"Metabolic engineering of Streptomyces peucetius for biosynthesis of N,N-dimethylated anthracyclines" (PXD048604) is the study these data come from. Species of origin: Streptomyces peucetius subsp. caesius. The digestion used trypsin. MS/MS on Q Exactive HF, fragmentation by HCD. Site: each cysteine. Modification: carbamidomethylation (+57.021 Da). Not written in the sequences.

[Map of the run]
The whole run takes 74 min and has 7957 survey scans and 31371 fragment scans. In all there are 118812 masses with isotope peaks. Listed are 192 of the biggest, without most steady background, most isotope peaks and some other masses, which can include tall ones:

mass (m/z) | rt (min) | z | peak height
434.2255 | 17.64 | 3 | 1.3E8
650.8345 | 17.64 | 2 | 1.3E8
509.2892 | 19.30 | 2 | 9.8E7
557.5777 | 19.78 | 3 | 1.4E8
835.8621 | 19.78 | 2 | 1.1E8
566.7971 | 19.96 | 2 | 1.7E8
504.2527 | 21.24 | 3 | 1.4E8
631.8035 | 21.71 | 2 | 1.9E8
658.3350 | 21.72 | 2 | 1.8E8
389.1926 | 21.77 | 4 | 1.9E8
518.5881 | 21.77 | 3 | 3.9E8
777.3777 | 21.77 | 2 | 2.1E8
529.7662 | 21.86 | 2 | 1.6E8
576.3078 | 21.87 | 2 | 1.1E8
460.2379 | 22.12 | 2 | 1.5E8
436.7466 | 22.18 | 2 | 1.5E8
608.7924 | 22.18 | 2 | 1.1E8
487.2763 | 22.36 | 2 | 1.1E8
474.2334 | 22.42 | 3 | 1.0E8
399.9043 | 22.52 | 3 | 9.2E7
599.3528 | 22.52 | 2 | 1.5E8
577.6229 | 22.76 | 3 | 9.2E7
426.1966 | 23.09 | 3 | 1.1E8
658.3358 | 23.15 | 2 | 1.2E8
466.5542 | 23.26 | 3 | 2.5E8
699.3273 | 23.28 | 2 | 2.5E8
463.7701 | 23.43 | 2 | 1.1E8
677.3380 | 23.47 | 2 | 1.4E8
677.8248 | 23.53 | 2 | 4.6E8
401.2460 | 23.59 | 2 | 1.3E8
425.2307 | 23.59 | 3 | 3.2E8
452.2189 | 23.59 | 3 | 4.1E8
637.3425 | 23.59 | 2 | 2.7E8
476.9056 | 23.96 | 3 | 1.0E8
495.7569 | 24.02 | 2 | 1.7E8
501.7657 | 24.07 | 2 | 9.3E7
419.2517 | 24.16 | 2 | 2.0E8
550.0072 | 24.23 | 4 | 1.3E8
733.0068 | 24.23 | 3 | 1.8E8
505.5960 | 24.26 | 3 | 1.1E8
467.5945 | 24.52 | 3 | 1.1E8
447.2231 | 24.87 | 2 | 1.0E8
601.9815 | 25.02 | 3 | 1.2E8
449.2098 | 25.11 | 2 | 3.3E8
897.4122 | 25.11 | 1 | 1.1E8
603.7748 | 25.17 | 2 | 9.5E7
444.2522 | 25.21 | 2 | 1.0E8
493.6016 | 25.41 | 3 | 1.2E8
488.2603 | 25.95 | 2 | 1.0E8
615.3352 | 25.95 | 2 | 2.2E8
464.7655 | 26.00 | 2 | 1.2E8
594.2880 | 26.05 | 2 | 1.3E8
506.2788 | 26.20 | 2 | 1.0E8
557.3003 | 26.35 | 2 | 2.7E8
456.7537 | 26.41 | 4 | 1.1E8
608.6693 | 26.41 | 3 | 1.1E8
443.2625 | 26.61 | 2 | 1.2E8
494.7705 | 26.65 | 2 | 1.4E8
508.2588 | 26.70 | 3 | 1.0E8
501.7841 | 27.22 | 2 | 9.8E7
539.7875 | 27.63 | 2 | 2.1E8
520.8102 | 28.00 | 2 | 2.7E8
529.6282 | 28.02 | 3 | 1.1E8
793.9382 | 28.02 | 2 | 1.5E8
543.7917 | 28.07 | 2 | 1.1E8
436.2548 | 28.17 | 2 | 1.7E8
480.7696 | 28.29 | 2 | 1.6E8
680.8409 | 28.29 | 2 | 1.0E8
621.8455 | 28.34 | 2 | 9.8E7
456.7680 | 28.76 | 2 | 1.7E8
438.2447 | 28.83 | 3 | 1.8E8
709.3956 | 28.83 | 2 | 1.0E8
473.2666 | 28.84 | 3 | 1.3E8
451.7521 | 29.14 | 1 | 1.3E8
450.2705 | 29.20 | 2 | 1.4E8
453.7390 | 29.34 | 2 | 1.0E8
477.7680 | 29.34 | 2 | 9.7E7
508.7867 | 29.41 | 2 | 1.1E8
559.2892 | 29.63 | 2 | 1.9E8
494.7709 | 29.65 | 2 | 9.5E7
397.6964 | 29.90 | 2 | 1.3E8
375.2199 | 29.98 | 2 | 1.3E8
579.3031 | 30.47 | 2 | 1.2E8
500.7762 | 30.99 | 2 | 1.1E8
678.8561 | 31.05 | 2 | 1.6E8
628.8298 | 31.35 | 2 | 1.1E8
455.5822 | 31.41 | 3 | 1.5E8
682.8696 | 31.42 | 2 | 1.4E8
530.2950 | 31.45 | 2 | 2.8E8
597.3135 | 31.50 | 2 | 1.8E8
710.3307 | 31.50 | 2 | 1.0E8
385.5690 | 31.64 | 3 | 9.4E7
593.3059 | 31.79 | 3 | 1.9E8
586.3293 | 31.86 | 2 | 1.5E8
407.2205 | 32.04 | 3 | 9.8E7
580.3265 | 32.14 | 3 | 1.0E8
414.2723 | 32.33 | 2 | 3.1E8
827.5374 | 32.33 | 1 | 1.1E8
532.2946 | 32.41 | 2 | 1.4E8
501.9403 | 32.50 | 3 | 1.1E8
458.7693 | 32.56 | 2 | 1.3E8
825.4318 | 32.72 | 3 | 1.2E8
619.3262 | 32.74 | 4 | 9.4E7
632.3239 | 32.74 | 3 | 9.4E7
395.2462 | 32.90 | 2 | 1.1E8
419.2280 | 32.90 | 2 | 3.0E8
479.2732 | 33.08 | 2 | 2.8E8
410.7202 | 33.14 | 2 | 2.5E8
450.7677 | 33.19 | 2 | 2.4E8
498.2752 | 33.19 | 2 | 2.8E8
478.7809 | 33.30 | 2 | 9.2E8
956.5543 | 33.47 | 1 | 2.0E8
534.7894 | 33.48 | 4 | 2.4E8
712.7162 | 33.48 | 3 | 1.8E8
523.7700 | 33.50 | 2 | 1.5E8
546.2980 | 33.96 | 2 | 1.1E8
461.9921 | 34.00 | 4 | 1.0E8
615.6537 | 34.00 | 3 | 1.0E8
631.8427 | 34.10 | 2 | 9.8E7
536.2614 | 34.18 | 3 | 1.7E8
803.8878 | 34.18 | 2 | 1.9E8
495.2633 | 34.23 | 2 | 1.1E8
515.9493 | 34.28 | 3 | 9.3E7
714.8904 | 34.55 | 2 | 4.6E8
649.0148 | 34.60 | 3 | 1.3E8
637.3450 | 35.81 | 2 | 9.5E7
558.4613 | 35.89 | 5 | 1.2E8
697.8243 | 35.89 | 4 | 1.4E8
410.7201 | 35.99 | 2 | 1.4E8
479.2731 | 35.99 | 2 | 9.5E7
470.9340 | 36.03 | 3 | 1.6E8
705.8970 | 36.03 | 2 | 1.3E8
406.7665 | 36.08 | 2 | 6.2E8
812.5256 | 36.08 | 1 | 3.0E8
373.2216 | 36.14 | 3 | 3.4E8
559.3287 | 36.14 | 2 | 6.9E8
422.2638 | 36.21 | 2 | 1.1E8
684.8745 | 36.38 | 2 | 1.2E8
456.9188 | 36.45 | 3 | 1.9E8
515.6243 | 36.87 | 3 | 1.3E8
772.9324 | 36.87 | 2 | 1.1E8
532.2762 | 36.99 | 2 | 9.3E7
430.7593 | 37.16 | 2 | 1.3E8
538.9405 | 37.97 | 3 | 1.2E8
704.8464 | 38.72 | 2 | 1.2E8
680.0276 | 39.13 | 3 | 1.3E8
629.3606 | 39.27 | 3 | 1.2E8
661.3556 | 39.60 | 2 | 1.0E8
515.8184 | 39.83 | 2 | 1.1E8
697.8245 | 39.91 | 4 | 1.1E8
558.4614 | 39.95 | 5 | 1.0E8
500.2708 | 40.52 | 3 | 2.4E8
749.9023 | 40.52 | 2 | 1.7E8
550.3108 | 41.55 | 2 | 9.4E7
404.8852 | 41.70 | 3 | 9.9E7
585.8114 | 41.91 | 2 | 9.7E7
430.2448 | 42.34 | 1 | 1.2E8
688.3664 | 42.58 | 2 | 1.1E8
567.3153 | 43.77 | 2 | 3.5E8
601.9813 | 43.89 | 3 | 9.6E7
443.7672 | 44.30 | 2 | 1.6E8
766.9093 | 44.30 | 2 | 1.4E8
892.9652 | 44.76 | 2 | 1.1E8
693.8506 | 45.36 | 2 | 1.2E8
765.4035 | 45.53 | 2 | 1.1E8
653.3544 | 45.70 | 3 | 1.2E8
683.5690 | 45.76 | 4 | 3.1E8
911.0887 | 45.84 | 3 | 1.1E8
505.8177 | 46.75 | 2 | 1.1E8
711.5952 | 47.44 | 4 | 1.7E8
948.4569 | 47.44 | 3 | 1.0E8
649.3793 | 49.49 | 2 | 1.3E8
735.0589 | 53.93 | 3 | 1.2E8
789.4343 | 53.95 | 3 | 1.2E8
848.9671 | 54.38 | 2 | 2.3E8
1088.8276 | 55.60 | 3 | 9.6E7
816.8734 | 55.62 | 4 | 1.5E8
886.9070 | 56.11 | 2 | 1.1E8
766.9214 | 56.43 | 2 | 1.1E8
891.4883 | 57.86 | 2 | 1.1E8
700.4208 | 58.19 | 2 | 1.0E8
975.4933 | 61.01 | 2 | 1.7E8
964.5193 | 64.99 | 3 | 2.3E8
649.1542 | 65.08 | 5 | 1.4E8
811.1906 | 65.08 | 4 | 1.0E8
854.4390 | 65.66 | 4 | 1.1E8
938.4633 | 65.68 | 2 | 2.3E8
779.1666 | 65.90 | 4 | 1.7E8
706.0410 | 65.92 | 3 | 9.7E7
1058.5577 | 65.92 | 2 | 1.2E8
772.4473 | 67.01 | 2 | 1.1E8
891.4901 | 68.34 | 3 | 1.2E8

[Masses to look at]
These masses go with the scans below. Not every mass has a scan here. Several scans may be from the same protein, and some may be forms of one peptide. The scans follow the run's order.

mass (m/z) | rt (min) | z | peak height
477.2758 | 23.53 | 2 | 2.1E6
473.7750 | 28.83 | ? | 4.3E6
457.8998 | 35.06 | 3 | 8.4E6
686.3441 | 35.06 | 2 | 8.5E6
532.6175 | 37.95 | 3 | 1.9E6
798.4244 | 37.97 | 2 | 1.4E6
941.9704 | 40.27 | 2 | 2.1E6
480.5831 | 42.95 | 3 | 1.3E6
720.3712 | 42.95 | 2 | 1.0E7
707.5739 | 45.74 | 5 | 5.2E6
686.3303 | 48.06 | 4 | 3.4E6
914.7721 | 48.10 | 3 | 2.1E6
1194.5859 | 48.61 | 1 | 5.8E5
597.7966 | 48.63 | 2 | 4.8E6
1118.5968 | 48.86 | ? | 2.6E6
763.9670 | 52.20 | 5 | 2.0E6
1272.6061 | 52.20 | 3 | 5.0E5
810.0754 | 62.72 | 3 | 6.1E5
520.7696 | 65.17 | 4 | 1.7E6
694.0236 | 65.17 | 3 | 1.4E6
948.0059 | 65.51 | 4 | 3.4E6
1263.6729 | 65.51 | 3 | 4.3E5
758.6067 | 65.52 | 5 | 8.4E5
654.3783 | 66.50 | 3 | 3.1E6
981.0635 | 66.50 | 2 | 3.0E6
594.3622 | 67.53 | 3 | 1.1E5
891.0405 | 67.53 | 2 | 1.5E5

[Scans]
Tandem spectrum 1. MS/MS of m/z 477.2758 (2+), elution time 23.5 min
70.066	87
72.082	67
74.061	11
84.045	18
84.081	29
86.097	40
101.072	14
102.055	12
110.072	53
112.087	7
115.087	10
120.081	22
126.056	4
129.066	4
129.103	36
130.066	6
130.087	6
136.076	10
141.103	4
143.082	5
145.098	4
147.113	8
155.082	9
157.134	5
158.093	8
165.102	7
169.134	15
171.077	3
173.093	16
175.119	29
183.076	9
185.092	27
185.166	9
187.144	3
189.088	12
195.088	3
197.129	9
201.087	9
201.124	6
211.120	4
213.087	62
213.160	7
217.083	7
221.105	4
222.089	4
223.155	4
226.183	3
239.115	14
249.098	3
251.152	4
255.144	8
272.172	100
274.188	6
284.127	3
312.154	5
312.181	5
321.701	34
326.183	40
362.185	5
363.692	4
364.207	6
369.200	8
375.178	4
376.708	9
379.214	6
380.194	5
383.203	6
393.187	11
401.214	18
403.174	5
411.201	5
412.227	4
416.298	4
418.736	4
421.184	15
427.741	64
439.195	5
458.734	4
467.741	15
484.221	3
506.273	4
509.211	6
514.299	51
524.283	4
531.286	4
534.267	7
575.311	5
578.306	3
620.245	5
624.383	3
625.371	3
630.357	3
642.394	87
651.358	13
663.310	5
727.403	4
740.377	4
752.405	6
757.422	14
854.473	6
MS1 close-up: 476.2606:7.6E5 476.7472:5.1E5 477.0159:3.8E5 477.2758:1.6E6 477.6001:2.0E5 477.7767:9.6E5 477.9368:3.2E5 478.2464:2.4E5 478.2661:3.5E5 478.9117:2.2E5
Possible sequences: {"VPDPERLK": "confident, 99%"}
From: Phospho-2-dehydro-3-deoxyheptonate aldolase (OGH68_09270, A0ABY6I3V9)
Fragment ions: 147.113 = y1, 416.298 = y3, 642.394 = y5, 321.701 = y5++, 757.422 = y6, 379.214 = y6++, 854.473 = y7, 427.741 = y7++, 197.129 = b2, 312.154 = b3, 129.103 = y1-H2O, 130.087 = y1-NH3, 624.383 = y5-H2O, 625.371 = y5-NH3, 418.736 = y7-H2O++, 169.134 = a2, 383.203 = int PER, 70.066 = imm P, 72.082 = imm V, 84.045 = imm E-H2O, 84.081 = imm K-NH3, 86.097 = imm L/I, 102.055 = imm E, 112.087 = imm R-NH3

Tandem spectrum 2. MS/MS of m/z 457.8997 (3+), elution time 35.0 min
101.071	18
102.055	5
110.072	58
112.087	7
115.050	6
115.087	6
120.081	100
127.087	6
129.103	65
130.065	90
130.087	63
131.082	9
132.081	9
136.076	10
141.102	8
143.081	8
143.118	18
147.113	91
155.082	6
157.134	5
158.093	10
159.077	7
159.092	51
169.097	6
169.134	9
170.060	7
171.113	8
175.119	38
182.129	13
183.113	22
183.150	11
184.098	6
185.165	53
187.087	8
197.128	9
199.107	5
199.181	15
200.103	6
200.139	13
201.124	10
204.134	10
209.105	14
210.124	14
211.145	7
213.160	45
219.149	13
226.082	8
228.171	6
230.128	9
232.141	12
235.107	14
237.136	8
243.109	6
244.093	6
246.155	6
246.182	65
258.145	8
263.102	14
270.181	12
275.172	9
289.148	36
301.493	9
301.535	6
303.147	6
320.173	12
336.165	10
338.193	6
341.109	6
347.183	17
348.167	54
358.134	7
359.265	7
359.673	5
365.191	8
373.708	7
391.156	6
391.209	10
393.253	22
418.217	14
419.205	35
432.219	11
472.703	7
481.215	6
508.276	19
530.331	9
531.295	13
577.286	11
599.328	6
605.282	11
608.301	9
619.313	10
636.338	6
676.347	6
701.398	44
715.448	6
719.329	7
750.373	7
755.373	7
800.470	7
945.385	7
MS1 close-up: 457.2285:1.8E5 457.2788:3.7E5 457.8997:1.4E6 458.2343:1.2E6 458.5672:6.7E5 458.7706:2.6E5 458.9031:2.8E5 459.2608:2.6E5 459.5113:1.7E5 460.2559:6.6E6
Possible sequences: {"QVHAWNQDFVK": "confident, 99%"}
From: Phospho-2-dehydro-3-deoxyheptonate aldolase (OGH68_09270, A0ABY6I3V9)
Fragment ions: 147.113 = y1, 246.182 = y2, 393.253 = y3, 197.128 = y3++, 508.276 = y4, 636.338 = y5, 750.373 = y6, 365.191 = b3, 129.103 = y1-H2O, 130.087 = y1-NH3, 228.171 = y2-H2O, 619.313 = y5-NH3, 210.124 = b2-H2O, 347.183 = b3-H2O, 348.167 = b3-NH3, 418.217 = b4-H2O, 419.205 = b4-NH3, 605.282 = b5-NH3, 303.147 = b5-NH3++, 719.329 = b6-NH3, 359.673 = b6-H2O++, 481.215 = b8-H2O++, 101.071 = a1, 200.139 = a2, 209.105 = int HA, 235.107 = int DF-CO, 237.136 = int VH, 243.109 = int NQ, 244.093 = int QD, 263.102 = int DF, 358.134 = int NQD, 110.072 = imm H, 120.081 = imm F, 159.092 = imm W

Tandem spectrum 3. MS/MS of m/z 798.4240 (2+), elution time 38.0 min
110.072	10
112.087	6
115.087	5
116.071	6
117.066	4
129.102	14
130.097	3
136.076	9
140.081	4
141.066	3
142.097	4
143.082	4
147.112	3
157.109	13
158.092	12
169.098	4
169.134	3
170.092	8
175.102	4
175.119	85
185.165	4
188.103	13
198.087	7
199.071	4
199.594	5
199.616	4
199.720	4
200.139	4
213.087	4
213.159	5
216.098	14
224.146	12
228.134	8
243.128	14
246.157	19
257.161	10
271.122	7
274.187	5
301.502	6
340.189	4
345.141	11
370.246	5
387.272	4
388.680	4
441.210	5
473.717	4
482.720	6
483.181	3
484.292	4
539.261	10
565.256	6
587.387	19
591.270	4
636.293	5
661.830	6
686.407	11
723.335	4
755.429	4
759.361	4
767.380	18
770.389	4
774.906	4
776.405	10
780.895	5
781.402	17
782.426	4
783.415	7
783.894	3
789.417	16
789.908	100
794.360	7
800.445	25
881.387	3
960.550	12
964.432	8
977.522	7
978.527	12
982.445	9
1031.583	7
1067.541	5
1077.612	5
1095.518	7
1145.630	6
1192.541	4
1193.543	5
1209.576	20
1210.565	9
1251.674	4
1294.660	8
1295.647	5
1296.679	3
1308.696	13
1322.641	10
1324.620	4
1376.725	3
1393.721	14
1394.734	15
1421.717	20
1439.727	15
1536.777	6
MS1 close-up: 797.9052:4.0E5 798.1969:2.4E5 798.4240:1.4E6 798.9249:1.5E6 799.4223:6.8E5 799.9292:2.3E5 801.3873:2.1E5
Possible sequences: {"RMYNASASTLNLVR": "confident, 99%"}
From: Phospho-2-dehydro-3-deoxyheptonate aldolase (OGH68_09270, A0ABY6I3V9)
Fragment ions: 175.119 = y1, 274.187 = y2, 387.272 = y3, 960.550 = y9, 1031.583 = y10, 1145.630 = y11, 1308.696 = y12, 1439.727 = y13, 565.256 = b4, 636.293 = b5, 723.335 = b6, 794.360 = b7, 881.387 = b8, 982.445 = b9, 1095.518 = b10, 1209.576 = b11, 1322.641 = b12, 661.830 = b12++, 1421.717 = b13, 157.109 = y1-H2O, 158.092 = y1-NH3, 257.161 = y2-NH3, 370.246 = y3-NH3, 484.292 = y4-NH3, 271.122 = b2-NH3, 388.680 = b7-H2O++, 964.432 = b9-H2O, 482.720 = b9-H2O++, 539.261 = b10-H2O++, 1192.541 = b11-NH3, 1294.660 = a12, 1393.721 = a13, 789.417 = parent-H2O++, 789.908 = parent-NH3++, 185.165 = int LV-CO, 200.139 = int LN-CO, 213.159 = int LV, 228.134 = int LN, 112.087 = imm R-NH3, 136.076 = imm Y, 1193.543 = b11-NH3 M+1, 1394.734 = a13 M+1

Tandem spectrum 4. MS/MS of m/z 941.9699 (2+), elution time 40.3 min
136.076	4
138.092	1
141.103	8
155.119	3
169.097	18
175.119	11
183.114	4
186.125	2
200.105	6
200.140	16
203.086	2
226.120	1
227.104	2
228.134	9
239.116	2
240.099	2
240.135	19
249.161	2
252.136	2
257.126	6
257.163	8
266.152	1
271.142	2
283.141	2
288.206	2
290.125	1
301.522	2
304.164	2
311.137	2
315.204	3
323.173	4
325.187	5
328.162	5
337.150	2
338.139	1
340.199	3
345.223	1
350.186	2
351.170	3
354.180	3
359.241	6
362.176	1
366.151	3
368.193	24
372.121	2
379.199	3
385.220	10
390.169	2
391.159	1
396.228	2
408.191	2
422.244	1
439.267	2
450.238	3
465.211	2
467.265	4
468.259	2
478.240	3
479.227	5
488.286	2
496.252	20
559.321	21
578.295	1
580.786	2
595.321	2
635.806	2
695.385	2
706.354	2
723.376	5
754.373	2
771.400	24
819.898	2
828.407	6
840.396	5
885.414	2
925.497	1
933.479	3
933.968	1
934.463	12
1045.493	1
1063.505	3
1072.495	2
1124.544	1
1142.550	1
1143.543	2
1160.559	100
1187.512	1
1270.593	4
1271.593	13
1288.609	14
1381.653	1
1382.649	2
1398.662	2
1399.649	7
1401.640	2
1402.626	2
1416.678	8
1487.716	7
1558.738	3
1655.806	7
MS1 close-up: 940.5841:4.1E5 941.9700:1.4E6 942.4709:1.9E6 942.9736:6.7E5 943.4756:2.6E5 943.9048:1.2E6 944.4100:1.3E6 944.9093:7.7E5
Possible sequences: {"NLPAAQQPEYPDAEALR": "confident, 99%"}
From: Phospho-2-dehydro-3-deoxyheptonate aldolase (OGH68_09270, A0ABY6I3V9)
Fragment ions: 175.119 = y1, 288.206 = y2, 359.241 = y3, 488.286 = y4, 559.321 = y5, 771.400 = y7, 934.463 = y8, 1063.505 = y9, 1160.559 = y10, 580.786 = y10++, 1288.609 = y11, 1416.678 = y12, 1487.716 = y13, 1655.806 = y15, 828.407 = y15++, 228.134 = b2, 325.187 = b3, 396.228 = b4, 467.265 = b5, 595.321 = b6, 723.376 = b7, 754.373 = y7-NH3, 1045.493 = y9-H2O, 1142.550 = y10-H2O, 1143.543 = y10-NH3, 1271.593 = y11-NH3, 635.806 = y11-H2O++, 1398.662 = y12-H2O, 1399.649 = y12-NH3, 819.898 = y15-NH3++, 379.199 = b4-NH3, 450.238 = b5-NH3, 578.295 = b6-NH3, 706.354 = b7-NH3, 200.140 = a2, 439.267 = a5, 695.385 = a7, 141.103 = int PA-CO, 169.097 = int PA, 200.105 = int AQ, 226.120 = int QP, 227.104 = int PE, 240.135 = int PAA, 257.126 = int QQ, 271.142 = int AAQ, 328.162 = int AQQ, 354.180 = int QQP, 368.193 = int PAAQ, 390.169 = int PEY, 496.252 = int PAAQQ, 136.076 = imm Y

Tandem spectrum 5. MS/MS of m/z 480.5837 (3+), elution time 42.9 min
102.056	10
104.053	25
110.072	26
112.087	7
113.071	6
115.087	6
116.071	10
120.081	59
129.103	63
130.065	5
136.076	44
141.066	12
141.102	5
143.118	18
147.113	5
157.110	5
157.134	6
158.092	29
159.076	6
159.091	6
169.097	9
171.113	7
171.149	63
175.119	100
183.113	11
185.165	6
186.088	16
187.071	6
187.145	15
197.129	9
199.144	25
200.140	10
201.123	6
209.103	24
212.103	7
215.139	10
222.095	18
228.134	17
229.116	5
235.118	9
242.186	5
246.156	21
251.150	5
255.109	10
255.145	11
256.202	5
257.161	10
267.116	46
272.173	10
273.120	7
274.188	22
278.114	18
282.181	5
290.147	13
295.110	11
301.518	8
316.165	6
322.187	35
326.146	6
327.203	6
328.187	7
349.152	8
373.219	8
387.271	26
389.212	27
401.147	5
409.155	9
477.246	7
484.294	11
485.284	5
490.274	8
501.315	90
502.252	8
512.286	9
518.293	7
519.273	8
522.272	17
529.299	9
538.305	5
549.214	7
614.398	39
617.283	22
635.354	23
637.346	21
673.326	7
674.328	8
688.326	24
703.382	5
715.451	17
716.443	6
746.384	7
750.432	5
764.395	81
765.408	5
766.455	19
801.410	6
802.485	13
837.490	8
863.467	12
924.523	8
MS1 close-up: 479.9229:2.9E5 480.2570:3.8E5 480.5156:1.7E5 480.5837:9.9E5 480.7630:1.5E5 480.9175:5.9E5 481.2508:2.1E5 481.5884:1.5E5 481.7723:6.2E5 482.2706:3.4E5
Relative to scan 3, this peptide measures about 156.10 Da lighter. Shared peaks include that scan's y1, y2 and y3. Moved by the same mass: that scan's b4 to 409.155 (b3 here).
Possible sequences: {"MYNASASTLNLVR": "confident, 99%"}
From: Phospho-2-dehydro-3-deoxyheptonate aldolase (OGH68_09270, A0ABY6I3V9)
Fragment ions: 175.119 = y1, 274.188 = y2, 387.271 = y3, 501.315 = y4, 614.398 = y5, 715.451 = y6, 802.485 = y7, 295.110 = b2, 409.155 = b3, 157.110 = y1-H2O, 158.092 = y1-NH3, 257.161 = y2-NH3, 549.214 = b5-H2O, 267.116 = a2, 255.109 = int NAS-H2O, 273.120 = int NAS, 327.203 = int NLV, 349.152 = int YNA, 104.053 = imm M, 112.087 = imm R-NH3, 136.076 = imm Y

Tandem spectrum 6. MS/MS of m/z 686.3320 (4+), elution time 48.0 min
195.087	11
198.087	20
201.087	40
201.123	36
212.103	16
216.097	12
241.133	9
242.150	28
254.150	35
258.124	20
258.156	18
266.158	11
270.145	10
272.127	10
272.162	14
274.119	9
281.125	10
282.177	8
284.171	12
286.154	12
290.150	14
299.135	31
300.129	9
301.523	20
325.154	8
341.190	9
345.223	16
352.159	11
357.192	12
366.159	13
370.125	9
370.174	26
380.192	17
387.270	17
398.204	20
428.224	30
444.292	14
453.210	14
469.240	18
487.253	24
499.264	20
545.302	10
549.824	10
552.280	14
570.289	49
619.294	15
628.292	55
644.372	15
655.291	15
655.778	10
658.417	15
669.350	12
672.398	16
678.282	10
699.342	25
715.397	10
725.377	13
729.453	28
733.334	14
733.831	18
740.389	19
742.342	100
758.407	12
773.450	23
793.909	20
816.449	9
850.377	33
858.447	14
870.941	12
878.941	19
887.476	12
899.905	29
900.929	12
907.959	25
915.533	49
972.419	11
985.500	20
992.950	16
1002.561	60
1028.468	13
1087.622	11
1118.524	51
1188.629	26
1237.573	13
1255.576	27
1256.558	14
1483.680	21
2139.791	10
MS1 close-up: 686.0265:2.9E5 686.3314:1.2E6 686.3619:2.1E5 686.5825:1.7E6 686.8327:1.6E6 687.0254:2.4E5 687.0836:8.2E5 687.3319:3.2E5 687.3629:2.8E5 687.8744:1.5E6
Possible sequences: {"VTASGATVAWVTDPMHGNTFEAASGHK": "confident, 99%"}
From: Phospho-2-dehydro-3-deoxyheptonate aldolase (OGH68_09270, A0ABY6I3V9)
Fragment ions: 284.171 = y2, 341.190 = y3, 428.224 = y4, 499.264 = y5, 570.289 = y6, 699.342 = y7, 1118.524 = y11, 1255.576 = y12, 628.292 = y12++, 1483.680 = y14, 742.342 = y14++, 850.377 = y16++, 899.905 = y17++, 992.950 = y18++, 1028.468 = y19++, 201.123 = b2, 272.162 = b3, 487.253 = b6, 758.407 = b9, 266.158 = y2-H2O, 241.133 = y5-H2O++, 552.280 = y6-H2O, 1237.573 = y12-H2O, 619.294 = y12-H2O++, 733.334 = y14-H2O++, 733.831 = y14-NH3++, 254.150 = b3-H2O, 398.204 = b5-H2O, 469.240 = b6-H2O, 669.350 = b8-H2O, 740.389 = b9-H2O, 195.087 = int HG, 198.087 = int NT-H2O, 201.087 = int EA, 216.097 = int NT, 258.124 = int AW, 286.154 = int WV, 357.192 = int VAW, 366.159 = int PMH

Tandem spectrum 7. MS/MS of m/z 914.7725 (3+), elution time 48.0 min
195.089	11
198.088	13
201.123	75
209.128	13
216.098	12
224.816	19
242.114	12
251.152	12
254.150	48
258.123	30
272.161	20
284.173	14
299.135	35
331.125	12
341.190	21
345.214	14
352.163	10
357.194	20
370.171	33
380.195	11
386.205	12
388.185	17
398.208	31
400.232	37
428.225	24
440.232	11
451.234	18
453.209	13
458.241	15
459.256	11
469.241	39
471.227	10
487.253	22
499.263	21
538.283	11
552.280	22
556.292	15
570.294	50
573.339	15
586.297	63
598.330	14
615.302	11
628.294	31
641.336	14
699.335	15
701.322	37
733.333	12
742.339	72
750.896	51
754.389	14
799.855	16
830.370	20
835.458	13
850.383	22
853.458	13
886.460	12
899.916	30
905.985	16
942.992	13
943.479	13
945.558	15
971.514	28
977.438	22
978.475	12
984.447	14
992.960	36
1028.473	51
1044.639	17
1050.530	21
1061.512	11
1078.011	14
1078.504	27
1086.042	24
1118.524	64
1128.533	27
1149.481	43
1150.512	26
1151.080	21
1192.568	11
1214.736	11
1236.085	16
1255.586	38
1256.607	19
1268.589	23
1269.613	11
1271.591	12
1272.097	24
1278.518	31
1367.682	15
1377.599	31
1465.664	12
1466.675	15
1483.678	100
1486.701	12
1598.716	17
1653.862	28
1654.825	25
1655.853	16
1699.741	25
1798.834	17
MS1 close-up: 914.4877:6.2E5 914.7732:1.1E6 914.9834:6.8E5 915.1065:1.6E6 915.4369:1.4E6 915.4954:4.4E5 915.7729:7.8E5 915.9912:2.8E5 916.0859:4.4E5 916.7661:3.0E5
Same neutral mass as scan 6, at another charge and at about the same time. The peaks in common include that scan's y12, y12++, y14, y14++, y16++, y17++, y18++ and y19++.
Possible sequences: {"VTASGATVAWVTDPMHGNTFEAASGHK": "confident, 99%"}
From: Phospho-2-dehydro-3-deoxyheptonate aldolase (OGH68_09270, A0ABY6I3V9)
Fragment ions: 284.173 = y2, 341.190 = y3, 428.225 = y4, 499.263 = y5, 570.294 = y6, 699.335 = y7, 1061.512 = y10, 1118.524 = y11, 1255.586 = y12, 628.294 = y12++, 1483.678 = y14, 742.339 = y14++, 1598.716 = y15, 799.855 = y15++, 1699.741 = y16, 850.383 = y16++, 1798.834 = y17, 899.916 = y17++, 992.960 = y18++, 1028.473 = y19++, 1078.011 = y20++, 1128.533 = y21++, 1192.568 = y23++, 1236.085 = y24++, 1271.591 = y25++, 201.123 = b2, 272.161 = b3, 487.253 = b6, 552.280 = y6-H2O, 1465.664 = y14-H2O, 1466.675 = y14-NH3, 733.333 = y14-H2O++, 984.447 = y18-NH3++, 254.150 = b3-H2O, 398.208 = b5-H2O, 469.241 = b6-H2O, 1078.504 = b21-NH3++, 459.256 = a6, 195.089 = int HG, 198.088 = int NT-H2O, 216.098 = int NT, 258.123 = int AW, 357.194 = int VAW, 458.241 = int TVAW, 1272.097 = y25++ M+1
Probably co-isolated: IKEEDGIVTGTVIEVVK [z=2] - 615.302 = b5, 945.558 = y9, 1044.639 = y10, 1214.736 = y12

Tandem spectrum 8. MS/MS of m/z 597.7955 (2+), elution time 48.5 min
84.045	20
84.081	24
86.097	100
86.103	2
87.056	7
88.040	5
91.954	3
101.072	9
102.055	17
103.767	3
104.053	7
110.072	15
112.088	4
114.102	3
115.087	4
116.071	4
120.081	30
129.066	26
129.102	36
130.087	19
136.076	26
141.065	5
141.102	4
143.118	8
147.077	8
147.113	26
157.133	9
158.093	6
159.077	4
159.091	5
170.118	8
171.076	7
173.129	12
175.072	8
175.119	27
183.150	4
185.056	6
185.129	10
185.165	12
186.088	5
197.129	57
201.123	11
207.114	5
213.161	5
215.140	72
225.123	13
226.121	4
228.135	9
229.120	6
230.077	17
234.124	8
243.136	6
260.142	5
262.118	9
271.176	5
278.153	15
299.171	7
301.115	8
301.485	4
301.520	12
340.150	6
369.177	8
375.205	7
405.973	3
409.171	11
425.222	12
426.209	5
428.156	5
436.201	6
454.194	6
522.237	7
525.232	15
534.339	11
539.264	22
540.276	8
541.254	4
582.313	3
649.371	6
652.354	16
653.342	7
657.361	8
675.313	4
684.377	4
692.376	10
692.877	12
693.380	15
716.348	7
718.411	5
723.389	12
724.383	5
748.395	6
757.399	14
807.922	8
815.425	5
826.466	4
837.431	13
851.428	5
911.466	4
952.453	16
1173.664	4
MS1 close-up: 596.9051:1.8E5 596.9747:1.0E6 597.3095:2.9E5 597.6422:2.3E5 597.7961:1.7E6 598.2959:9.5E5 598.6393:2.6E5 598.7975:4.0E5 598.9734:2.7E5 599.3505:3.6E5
Possible sequences: {"EIDNALNFMK": "confident, 99%"}
From: Phospho-2-dehydro-3-deoxyheptonate aldolase (OGH68_09270, A0ABY6I3V9)
Fragment ions: 147.113 = y1, 278.153 = y2, 425.222 = y3, 539.264 = y4, 652.354 = y5, 723.389 = y6, 837.431 = y7, 952.453 = y8, 243.136 = b2, 129.102 = y1-H2O, 130.087 = y1-NH3, 260.142 = y2-H2O, 522.237 = y4-NH3, 225.123 = b2-H2O, 340.150 = b3-H2O, 454.194 = b4-H2O, 525.232 = b5-H2O, 102.055 = a1, 215.140 = a2, 299.171 = int NAL, 301.115 = int DNA, 375.205 = int LNF, 84.045 = imm E-H2O, 84.081 = imm K-NH3, 86.097 = imm L/I, 87.056 = imm N, 88.040 = imm D, 104.053 = imm M, 120.081 = imm F

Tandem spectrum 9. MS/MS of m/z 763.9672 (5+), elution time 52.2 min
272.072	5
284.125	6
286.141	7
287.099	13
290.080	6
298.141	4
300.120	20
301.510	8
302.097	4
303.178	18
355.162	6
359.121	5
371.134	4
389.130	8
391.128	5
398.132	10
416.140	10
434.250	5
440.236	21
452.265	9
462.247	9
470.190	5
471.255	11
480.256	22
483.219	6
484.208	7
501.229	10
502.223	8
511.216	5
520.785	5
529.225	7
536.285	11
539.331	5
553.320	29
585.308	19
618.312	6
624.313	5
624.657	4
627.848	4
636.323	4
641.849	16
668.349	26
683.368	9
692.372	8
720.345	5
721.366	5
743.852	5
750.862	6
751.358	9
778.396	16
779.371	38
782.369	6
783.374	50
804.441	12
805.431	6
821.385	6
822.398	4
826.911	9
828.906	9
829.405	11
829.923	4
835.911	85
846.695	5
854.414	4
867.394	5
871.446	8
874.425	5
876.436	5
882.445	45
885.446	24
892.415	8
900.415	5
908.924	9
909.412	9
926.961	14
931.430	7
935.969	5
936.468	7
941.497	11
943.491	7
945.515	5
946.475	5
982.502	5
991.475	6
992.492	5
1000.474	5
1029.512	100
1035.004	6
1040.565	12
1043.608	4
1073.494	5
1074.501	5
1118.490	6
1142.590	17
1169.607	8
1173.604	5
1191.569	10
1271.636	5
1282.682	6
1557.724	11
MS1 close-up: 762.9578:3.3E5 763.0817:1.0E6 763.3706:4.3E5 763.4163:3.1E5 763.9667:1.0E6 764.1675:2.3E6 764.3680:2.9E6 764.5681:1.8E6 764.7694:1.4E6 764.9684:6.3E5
Possible sequences: {"ALGTHPGGIHVELTGDDVTECVGGGDEIFVDDLHQR": "confident, 99%"}
From: Phospho-2-dehydro-3-deoxyheptonate aldolase (OGH68_09270, A0ABY6I3V9)
Fragment ions: 303.178 = y2, 440.236 = y3, 553.320 = y4, 668.349 = y5, 783.374 = y6, 882.445 = y7, 1029.512 = y8, 1142.590 = y9, 1271.636 = y10, 636.323 = y10++, 750.862 = y13++, 1557.724 = y14, 779.371 = y14++, 828.906 = y15++, 908.924 = y16++, 1073.494 = y19++, 480.256 = b5, 804.441 = b9, 941.497 = b10, 471.255 = b10++, 1040.565 = b11, 520.785 = b11++, 1169.607 = b12, 585.308 = b12++, 1282.682 = b13, 641.849 = b13++, 692.372 = b14++, 778.396 = b16++, 835.911 = b17++, 885.446 = b18++, 935.969 = b19++, 624.313 = b19+++, 900.415 = y16-NH3++, 462.247 = b5-H2O, 683.368 = b14-H2O++, 826.911 = b17-H2O++, 876.436 = b18-H2O++, 926.961 = b19-H2O++, 991.475 = b20-H2O++, 452.265 = a5, 272.072 = int EC-H2O, 287.099 = int GGGD, 290.080 = int EC, 302.097 = int GDE, 359.121 = int GGDE, 389.130 = int TGDD, 391.128 = int TEC, 751.358 = y13++ M+1, 829.405 = y15++ M+1, 936.468 = b19++ M+1

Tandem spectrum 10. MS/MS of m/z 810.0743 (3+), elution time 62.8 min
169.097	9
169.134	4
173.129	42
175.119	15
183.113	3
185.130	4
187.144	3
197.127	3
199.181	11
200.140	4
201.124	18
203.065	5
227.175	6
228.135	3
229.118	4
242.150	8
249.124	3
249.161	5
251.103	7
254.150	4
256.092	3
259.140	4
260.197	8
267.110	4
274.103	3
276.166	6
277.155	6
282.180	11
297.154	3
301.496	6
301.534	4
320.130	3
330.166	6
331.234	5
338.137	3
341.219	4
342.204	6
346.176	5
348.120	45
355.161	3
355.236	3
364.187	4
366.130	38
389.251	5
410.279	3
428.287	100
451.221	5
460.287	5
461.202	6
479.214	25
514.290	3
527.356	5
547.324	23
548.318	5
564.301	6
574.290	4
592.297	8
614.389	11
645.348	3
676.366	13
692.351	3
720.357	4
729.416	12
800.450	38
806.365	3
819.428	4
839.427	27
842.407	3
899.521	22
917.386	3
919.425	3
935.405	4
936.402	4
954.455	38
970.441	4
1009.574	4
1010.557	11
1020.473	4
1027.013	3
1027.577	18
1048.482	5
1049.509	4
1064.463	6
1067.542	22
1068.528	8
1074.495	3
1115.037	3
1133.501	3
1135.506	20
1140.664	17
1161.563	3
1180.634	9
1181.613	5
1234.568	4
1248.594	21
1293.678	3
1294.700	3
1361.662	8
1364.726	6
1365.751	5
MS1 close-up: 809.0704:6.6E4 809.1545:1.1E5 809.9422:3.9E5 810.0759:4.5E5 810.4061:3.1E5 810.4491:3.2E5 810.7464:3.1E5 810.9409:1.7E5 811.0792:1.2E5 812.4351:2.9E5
Possible sequences: {"TVEFYASHEALLLDYESALTR": "confident, 99%"}
From: Phospho-2-dehydro-3-deoxyheptonate aldolase (OGH68_09270, A0ABY6I3V9)
Fragment ions: 175.119 = y1, 276.166 = y2, 389.251 = y3, 460.287 = y4, 547.324 = y5, 676.366 = y6, 839.427 = y7, 954.455 = y8, 1067.542 = y9, 1180.634 = y10, 1364.726 = y12, 201.124 = b2, 330.166 = b3, 1064.463 = b9, 1135.506 = b10, 1248.594 = b11, 1361.662 = b12, 1020.473 = b18++, 259.140 = y2-NH3, 183.113 = b2-H2O, 173.129 = a2, 342.204 = int LLD

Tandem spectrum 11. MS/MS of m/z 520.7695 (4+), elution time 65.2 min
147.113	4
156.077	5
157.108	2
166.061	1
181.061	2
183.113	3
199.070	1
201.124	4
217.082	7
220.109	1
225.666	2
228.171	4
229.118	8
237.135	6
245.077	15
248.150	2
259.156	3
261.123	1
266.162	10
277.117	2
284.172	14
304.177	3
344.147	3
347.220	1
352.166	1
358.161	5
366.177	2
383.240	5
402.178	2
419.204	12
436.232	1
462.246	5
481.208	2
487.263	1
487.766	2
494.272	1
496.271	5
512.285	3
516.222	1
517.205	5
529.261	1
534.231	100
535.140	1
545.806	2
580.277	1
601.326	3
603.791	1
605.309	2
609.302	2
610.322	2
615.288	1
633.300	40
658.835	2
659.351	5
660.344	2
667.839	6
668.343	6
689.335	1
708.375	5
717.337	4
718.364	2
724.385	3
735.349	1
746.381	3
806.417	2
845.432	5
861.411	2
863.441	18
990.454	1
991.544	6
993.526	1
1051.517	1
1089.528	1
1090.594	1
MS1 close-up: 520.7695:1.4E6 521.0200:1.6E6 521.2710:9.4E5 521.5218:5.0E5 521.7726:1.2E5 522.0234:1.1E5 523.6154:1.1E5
Possible sequences: {"RFDDVLDEVKGFFEVHK": "confident, 99%"}
From: Phospho-2-dehydro-3-deoxyheptonate aldolase (OGH68_09270, A0ABY6I3V9)
Fragment ions: 147.113 = y1, 284.172 = y2, 383.240 = y3, 512.285 = y4, 659.351 = y5, 806.417 = y6, 863.441 = y7, 991.544 = y8, 496.271 = y8++, 545.806 = y9++, 610.322 = y10++, 667.839 = y11++, 724.385 = y12++, 304.177 = b2, 419.204 = b3, 534.231 = b4, 633.300 = b5, 746.381 = b6, 861.411 = b7, 990.454 = b8, 1089.528 = b9, 266.162 = y2-H2O, 494.272 = y4-H2O, 845.432 = y7-H2O, 487.263 = y8-H2O++, 601.326 = y10-H2O++, 658.835 = y11-H2O++, 402.178 = b3-NH3, 516.222 = b4-H2O, 517.205 = b4-NH3, 615.288 = b5-H2O, 605.309 = a5, 201.124 = int LD-CO, 217.082 = int DE-CO, 228.171 = int VK, 229.118 = int LD, 237.135 = int VH, 245.077 = int DE, 277.117 = int FE, 344.147 = int DEV, 352.166 = int GFF, 358.161 = int LDE, 366.177 = int EVH, 481.208 = int GFFE, 668.343 = y11++ M+1

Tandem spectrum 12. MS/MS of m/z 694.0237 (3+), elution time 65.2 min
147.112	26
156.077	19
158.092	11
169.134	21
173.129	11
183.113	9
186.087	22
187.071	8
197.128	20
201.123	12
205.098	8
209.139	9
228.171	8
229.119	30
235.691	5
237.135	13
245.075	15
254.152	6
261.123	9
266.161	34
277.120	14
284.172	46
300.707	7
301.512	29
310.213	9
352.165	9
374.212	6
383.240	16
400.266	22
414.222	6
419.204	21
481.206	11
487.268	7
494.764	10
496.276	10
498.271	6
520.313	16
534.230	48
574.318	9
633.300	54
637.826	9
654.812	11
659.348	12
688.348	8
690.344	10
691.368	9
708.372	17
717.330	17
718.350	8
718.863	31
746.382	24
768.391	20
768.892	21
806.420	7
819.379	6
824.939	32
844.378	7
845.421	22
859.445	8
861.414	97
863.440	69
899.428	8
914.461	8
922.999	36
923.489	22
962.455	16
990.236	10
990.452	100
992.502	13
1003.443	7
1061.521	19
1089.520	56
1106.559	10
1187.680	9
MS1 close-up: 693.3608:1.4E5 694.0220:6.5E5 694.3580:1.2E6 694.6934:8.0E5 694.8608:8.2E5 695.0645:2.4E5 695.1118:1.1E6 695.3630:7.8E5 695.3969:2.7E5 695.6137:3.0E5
Same neutral mass as scan 11, at another charge and at about the same time. Shared peaks include that scan's b9, y1, y2, y3, y5, y6, y7 and y8++.
Possible sequences: {"RFDDVLDEVKGFFEVHK": "confident, 99%"}
From: Phospho-2-dehydro-3-deoxyheptonate aldolase (OGH68_09270, A0ABY6I3V9)
Fragment ions: 147.112 = y1, 284.172 = y2, 383.240 = y3, 659.348 = y5, 806.420 = y6, 863.440 = y7, 496.276 = y8++, 419.204 = b3, 534.230 = b4, 633.300 = b5, 746.382 = b6, 861.414 = b7, 990.452 = b8, 1089.520 = b9, 637.826 = b11++, 266.161 = y2-H2O, 487.268 = y8-H2O++, 844.378 = b7-NH3, 962.455 = a8, 1061.521 = a9, 688.348 = parent-NH3+++, 201.123 = int LD-CO, 205.098 = int GF, 209.139 = int VH-CO, 228.171 = int VK, 229.119 = int LD, 237.135 = int VH, 245.075 = int DE, 277.120 = int FE, 352.165 = int GFF, 481.206 = int GFFE

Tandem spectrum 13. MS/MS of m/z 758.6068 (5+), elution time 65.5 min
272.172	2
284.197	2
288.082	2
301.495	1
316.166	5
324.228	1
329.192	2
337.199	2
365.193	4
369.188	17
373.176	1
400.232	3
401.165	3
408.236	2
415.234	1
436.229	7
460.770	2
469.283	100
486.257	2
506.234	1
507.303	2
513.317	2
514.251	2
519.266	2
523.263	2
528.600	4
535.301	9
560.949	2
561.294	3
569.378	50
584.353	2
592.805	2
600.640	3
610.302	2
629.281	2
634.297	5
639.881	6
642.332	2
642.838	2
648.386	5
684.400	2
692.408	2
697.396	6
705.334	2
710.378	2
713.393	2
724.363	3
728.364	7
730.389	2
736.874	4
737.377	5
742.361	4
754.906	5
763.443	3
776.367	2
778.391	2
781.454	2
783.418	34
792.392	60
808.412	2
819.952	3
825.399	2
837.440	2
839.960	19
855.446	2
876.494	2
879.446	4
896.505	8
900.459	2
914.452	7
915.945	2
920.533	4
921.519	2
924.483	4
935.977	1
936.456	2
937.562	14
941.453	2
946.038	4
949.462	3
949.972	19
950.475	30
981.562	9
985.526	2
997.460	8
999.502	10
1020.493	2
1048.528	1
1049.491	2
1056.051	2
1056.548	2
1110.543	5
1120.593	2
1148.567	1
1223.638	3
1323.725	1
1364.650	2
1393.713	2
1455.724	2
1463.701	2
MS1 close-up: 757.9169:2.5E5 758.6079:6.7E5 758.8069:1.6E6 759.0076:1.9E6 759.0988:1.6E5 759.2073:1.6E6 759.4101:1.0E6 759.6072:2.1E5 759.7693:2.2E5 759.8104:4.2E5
Possible sequences: {"GLGHAVLCAAPHVGDQPFAVLLGDDLIDPRDPLLAR": "confident, 99%"}
Fragment ions: 569.378 = y5, 684.400 = y6, 937.562 = y8, 469.283 = y8++, 639.881 = y11++, 697.396 = y12++, 754.906 = y13++, 783.418 = y14++, 839.960 = y15++, 896.505 = y16++, 946.038 = y17++, 981.562 = y18++, 365.193 = b4, 436.229 = b5, 535.301 = b6, 648.386 = b7, 808.412 = b8, 879.446 = b9, 592.805 = b12++, 642.332 = b13++, 1455.724 = b15, 728.364 = b15++, 792.392 = b16++, 528.600 = b16+++, 560.949 = b17+++, 914.452 = b18++, 949.972 = b19++, 999.502 = b20++, 1056.051 = b21++, 920.533 = y8-NH3, 460.770 = y8-NH3++, 941.453 = b19-NH3++, 337.199 = a4, 408.236 = a5, 507.303 = a6, 284.197 = int AVL, 288.082 = int GDD, 316.166 = int PFA, 324.228 = int PLL, 369.188 = int DPR, 401.165 = int LGDD, 415.234 = int PFAV, 506.234 = int PHVGD, 634.297 = int PHVGDQ, 692.408 = int PRDPLL, 642.838 = b13++ M+1, 950.475 = b19++ M+1, 1056.548 = b21++ M+1

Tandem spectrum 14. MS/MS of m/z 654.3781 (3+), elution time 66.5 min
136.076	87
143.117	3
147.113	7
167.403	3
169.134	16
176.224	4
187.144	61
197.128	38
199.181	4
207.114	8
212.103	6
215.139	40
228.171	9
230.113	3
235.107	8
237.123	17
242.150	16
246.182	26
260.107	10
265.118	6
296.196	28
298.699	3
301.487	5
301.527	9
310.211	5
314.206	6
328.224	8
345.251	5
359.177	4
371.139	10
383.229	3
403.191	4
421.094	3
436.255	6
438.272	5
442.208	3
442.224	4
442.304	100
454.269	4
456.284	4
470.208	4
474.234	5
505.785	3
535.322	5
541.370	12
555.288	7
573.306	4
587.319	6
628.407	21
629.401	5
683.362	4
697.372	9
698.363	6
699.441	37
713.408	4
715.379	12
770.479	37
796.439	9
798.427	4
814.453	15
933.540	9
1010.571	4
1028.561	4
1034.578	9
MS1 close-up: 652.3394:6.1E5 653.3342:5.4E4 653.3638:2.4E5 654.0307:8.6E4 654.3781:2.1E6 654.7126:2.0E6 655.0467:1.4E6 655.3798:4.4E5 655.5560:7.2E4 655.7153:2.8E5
Possible sequences: {"TLLQMGAVLTYAASVPVVK": "confident, 99%"}
From: Phospho-2-dehydro-3-deoxyheptonate aldolase (OGH68_09270, A0ABY6I3V9)
Fragment ions: 147.113 = y1, 246.182 = y2, 345.251 = y3, 442.304 = y4, 541.370 = y5, 628.407 = y6, 699.441 = y7, 770.479 = y8, 933.540 = y9, 1034.578 = y10, 215.139 = b2, 328.224 = b3, 456.284 = b4, 587.319 = b5, 715.379 = b7, 814.453 = b8, 228.171 = y2-H2O, 197.128 = b2-H2O, 310.211 = b3-H2O, 438.272 = b4-H2O, 697.372 = b7-H2O, 698.363 = b7-NH3, 796.439 = b8-H2O, 1010.571 = b10-H2O, 187.144 = a2, 207.114 = int YA-CO, 212.103 = int AAS-H2O, 230.113 = int AAS, 235.107 = int YA, 237.123 = int TY-CO, 242.150 = int LQ, 260.107 = int QM, 265.118 = int TY, 296.196 = int VPV, 314.206 = int VLT, 359.177 = int MGAV, 383.229 = int SVPV, 136.076 = imm Y

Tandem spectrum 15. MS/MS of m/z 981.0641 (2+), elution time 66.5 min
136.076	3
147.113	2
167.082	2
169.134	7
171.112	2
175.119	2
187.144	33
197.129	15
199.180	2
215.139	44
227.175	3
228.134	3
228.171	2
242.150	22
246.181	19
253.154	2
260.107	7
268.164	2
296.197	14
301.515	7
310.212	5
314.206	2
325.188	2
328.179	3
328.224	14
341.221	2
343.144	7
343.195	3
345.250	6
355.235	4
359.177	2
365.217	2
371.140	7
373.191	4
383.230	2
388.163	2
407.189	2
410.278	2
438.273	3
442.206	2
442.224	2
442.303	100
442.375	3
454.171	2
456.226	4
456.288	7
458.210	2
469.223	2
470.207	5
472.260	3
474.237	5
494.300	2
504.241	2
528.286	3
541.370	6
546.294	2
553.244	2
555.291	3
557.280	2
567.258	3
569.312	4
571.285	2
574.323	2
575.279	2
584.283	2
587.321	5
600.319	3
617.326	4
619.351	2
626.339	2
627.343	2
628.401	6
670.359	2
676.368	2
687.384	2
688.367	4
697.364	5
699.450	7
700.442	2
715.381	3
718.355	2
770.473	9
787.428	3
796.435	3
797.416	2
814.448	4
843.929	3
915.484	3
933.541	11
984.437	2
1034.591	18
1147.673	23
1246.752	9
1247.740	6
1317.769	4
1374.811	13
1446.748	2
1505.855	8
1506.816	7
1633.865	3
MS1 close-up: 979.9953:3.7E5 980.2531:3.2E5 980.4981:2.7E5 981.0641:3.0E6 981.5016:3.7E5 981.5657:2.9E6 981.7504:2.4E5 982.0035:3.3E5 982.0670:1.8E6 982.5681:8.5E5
The same neutral mass as scan 14, at another charge and at about the same time. The peaks in common include scan 14's y3, y4, y5, y6, y7, y8, y9 and y10.
Possible sequences: {"TLLQMGAVLTYAASVPVVK": "confident, 99%"}
From: Phospho-2-dehydro-3-deoxyheptonate aldolase (OGH68_09270, A0ABY6I3V9)
Fragment ions: 147.113 = y1, 246.181 = y2, 345.250 = y3, 442.303 = y4, 541.370 = y5, 628.401 = y6, 699.450 = y7, 770.473 = y8, 933.541 = y9, 1034.591 = y10, 1147.673 = y11, 1246.752 = y12, 1317.769 = y13, 1374.811 = y14, 1505.855 = y15, 215.139 = b2, 328.224 = b3, 456.288 = b4, 587.321 = b5, 715.381 = b7, 814.448 = b8, 228.171 = y2-H2O, 197.129 = b2-H2O, 310.212 = b3-H2O, 438.273 = b4-H2O, 569.312 = b5-H2O, 626.339 = b6-H2O, 697.364 = b7-H2O, 796.435 = b8-H2O, 797.416 = b8-NH3, 187.144 = a2, 687.384 = a7, 171.112 = int AV, 199.180 = int LL-CO, 227.175 = int LL, 228.134 = int GAV, 242.150 = int LQ, 260.107 = int QM, 296.197 = int VPV, 314.206 = int VLT, 341.221 = int GAVL, 355.235 = int LLQ, 359.177 = int MGAV, 373.191 = int LQM, 383.230 = int SVPV, 388.163 = int QMGA, 136.076 = imm Y

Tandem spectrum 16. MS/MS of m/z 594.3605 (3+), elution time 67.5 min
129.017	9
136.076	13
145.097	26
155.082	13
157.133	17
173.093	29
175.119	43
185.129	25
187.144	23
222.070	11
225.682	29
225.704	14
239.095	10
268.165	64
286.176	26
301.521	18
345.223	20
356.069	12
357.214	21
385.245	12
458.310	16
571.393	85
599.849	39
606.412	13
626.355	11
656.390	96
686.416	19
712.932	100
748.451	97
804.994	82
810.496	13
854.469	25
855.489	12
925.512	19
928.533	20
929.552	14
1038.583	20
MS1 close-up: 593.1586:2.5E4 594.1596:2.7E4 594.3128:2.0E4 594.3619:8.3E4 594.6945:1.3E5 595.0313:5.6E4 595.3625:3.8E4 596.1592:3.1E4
Possible sequences: {"ATLALLNRLEDLIGLR": "confident, 99%"}
From: PAC2 family protein (OGH68_06975, A0ABY6I5H1)
Fragment ions: 175.119 = y1, 345.223 = y3, 458.310 = y4, 571.393 = y5, 686.416 = y6, 599.849 = y10++, 656.390 = y11++, 712.932 = y12++, 748.451 = y13++, 804.994 = y14++, 173.093 = b2, 286.176 = b3, 357.214 = b4, 155.082 = b2-H2O, 268.165 = b3-H2O, 145.097 = a2, 157.133 = int LA-CO, 185.129 = int LA

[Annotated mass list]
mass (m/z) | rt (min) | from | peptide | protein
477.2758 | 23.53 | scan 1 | VPDPERLK | Phospho-2-dehydro-3-deoxyheptonate aldolase (A0ABY6I3V9)
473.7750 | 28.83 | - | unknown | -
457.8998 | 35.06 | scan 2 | QVHAWNQDFVK | Phospho-2-dehydro-3-deoxyheptonate aldolase (A0ABY6I3V9)
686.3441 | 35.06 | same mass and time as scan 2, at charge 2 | QVHAWNQDFVK | Phospho-2-dehydro-3-deoxyheptonate aldolase (A0ABY6I3V9)
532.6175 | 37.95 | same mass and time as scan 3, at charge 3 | RMYNASASTLNLVR | Phospho-2-dehydro-3-deoxyheptonate aldolase (A0ABY6I3V9)
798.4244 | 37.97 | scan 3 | RMYNASASTLNLVR | Phospho-2-dehydro-3-deoxyheptonate aldolase (A0ABY6I3V9)
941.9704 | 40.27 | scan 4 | NLPAAQQPEYPDAEALR | Phospho-2-dehydro-3-deoxyheptonate aldolase (A0ABY6I3V9)
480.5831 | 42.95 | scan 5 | MYNASASTLNLVR | Phospho-2-dehydro-3-deoxyheptonate aldolase (A0ABY6I3V9)
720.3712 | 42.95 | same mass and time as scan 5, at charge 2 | MYNASASTLNLVR | Phospho-2-dehydro-3-deoxyheptonate aldolase (A0ABY6I3V9)
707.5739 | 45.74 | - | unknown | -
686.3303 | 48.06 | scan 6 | VTASGATVAWVTDPMHGNTFEAASGHK | Phospho-2-dehydro-3-deoxyheptonate aldolase (A0ABY6I3V9)
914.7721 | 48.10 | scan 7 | VTASGATVAWVTDPMHGNTFEAASGHK | Phospho-2-dehydro-3-deoxyheptonate aldolase (A0ABY6I3V9)
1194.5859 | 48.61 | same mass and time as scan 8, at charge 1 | EIDNALNFMK | Phospho-2-dehydro-3-deoxyheptonate aldolase (A0ABY6I3V9)
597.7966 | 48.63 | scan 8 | EIDNALNFMK | Phospho-2-dehydro-3-deoxyheptonate aldolase (A0ABY6I3V9)
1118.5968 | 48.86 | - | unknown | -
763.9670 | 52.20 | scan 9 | ALGTHPGGIHVELTGDDVTECVGGGDEIFVDDLHQR | Phospho-2-dehydro-3-deoxyheptonate aldolase (A0ABY6I3V9)
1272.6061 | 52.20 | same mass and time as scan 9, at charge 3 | ALGTHPGGIHVELTGDDVTECVGGGDEIFVDDLHQR | Phospho-2-dehydro-3-deoxyheptonate aldolase (A0ABY6I3V9)
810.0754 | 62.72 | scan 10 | TVEFYASHEALLLDYESALTR | Phospho-2-dehydro-3-deoxyheptonate aldolase (A0ABY6I3V9)
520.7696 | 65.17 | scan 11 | RFDDVLDEVKGFFEVHK | Phospho-2-dehydro-3-deoxyheptonate aldolase (A0ABY6I3V9)
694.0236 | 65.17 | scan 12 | RFDDVLDEVKGFFEVHK | Phospho-2-dehydro-3-deoxyheptonate aldolase (A0ABY6I3V9)
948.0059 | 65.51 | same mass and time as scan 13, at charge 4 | GLGHAVLCAAPHVGDQPFAVLLGDDLIDPRDPLLAR | -
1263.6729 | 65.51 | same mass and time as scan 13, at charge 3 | GLGHAVLCAAPHVGDQPFAVLLGDDLIDPRDPLLAR | -
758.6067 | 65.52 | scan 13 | GLGHAVLCAAPHVGDQPFAVLLGDDLIDPRDPLLAR | -
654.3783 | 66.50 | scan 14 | TLLQMGAVLTYAASVPVVK | Phospho-2-dehydro-3-deoxyheptonate aldolase (A0ABY6I3V9)
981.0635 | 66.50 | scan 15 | TLLQMGAVLTYAASVPVVK | Phospho-2-dehydro-3-deoxyheptonate aldolase (A0ABY6I3V9)
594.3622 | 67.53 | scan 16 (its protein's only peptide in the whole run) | ATLALLNRLEDLIGLR | PAC2 family protein (A0ABY6I5H1) (rests on one peptide)
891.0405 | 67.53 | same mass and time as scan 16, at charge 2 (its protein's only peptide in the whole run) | ATLALLNRLEDLIGLR | PAC2 family protein (A0ABY6I5H1) (rests on one peptide)

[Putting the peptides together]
- Scans 1, 2, 3, 4, 5, 6, 7, 8, 9, 10, 11, 12, 14 and 15: 11 peptides of Phospho-2-dehydro-3-deoxyheptonate aldolase (OGH68_09270, A0ABY6I3V9). These scans cover residues 17-33, 92-110, 153-174, 186-196, 210-219, 230-250, 341-367 and 370-422 of its 450 residues.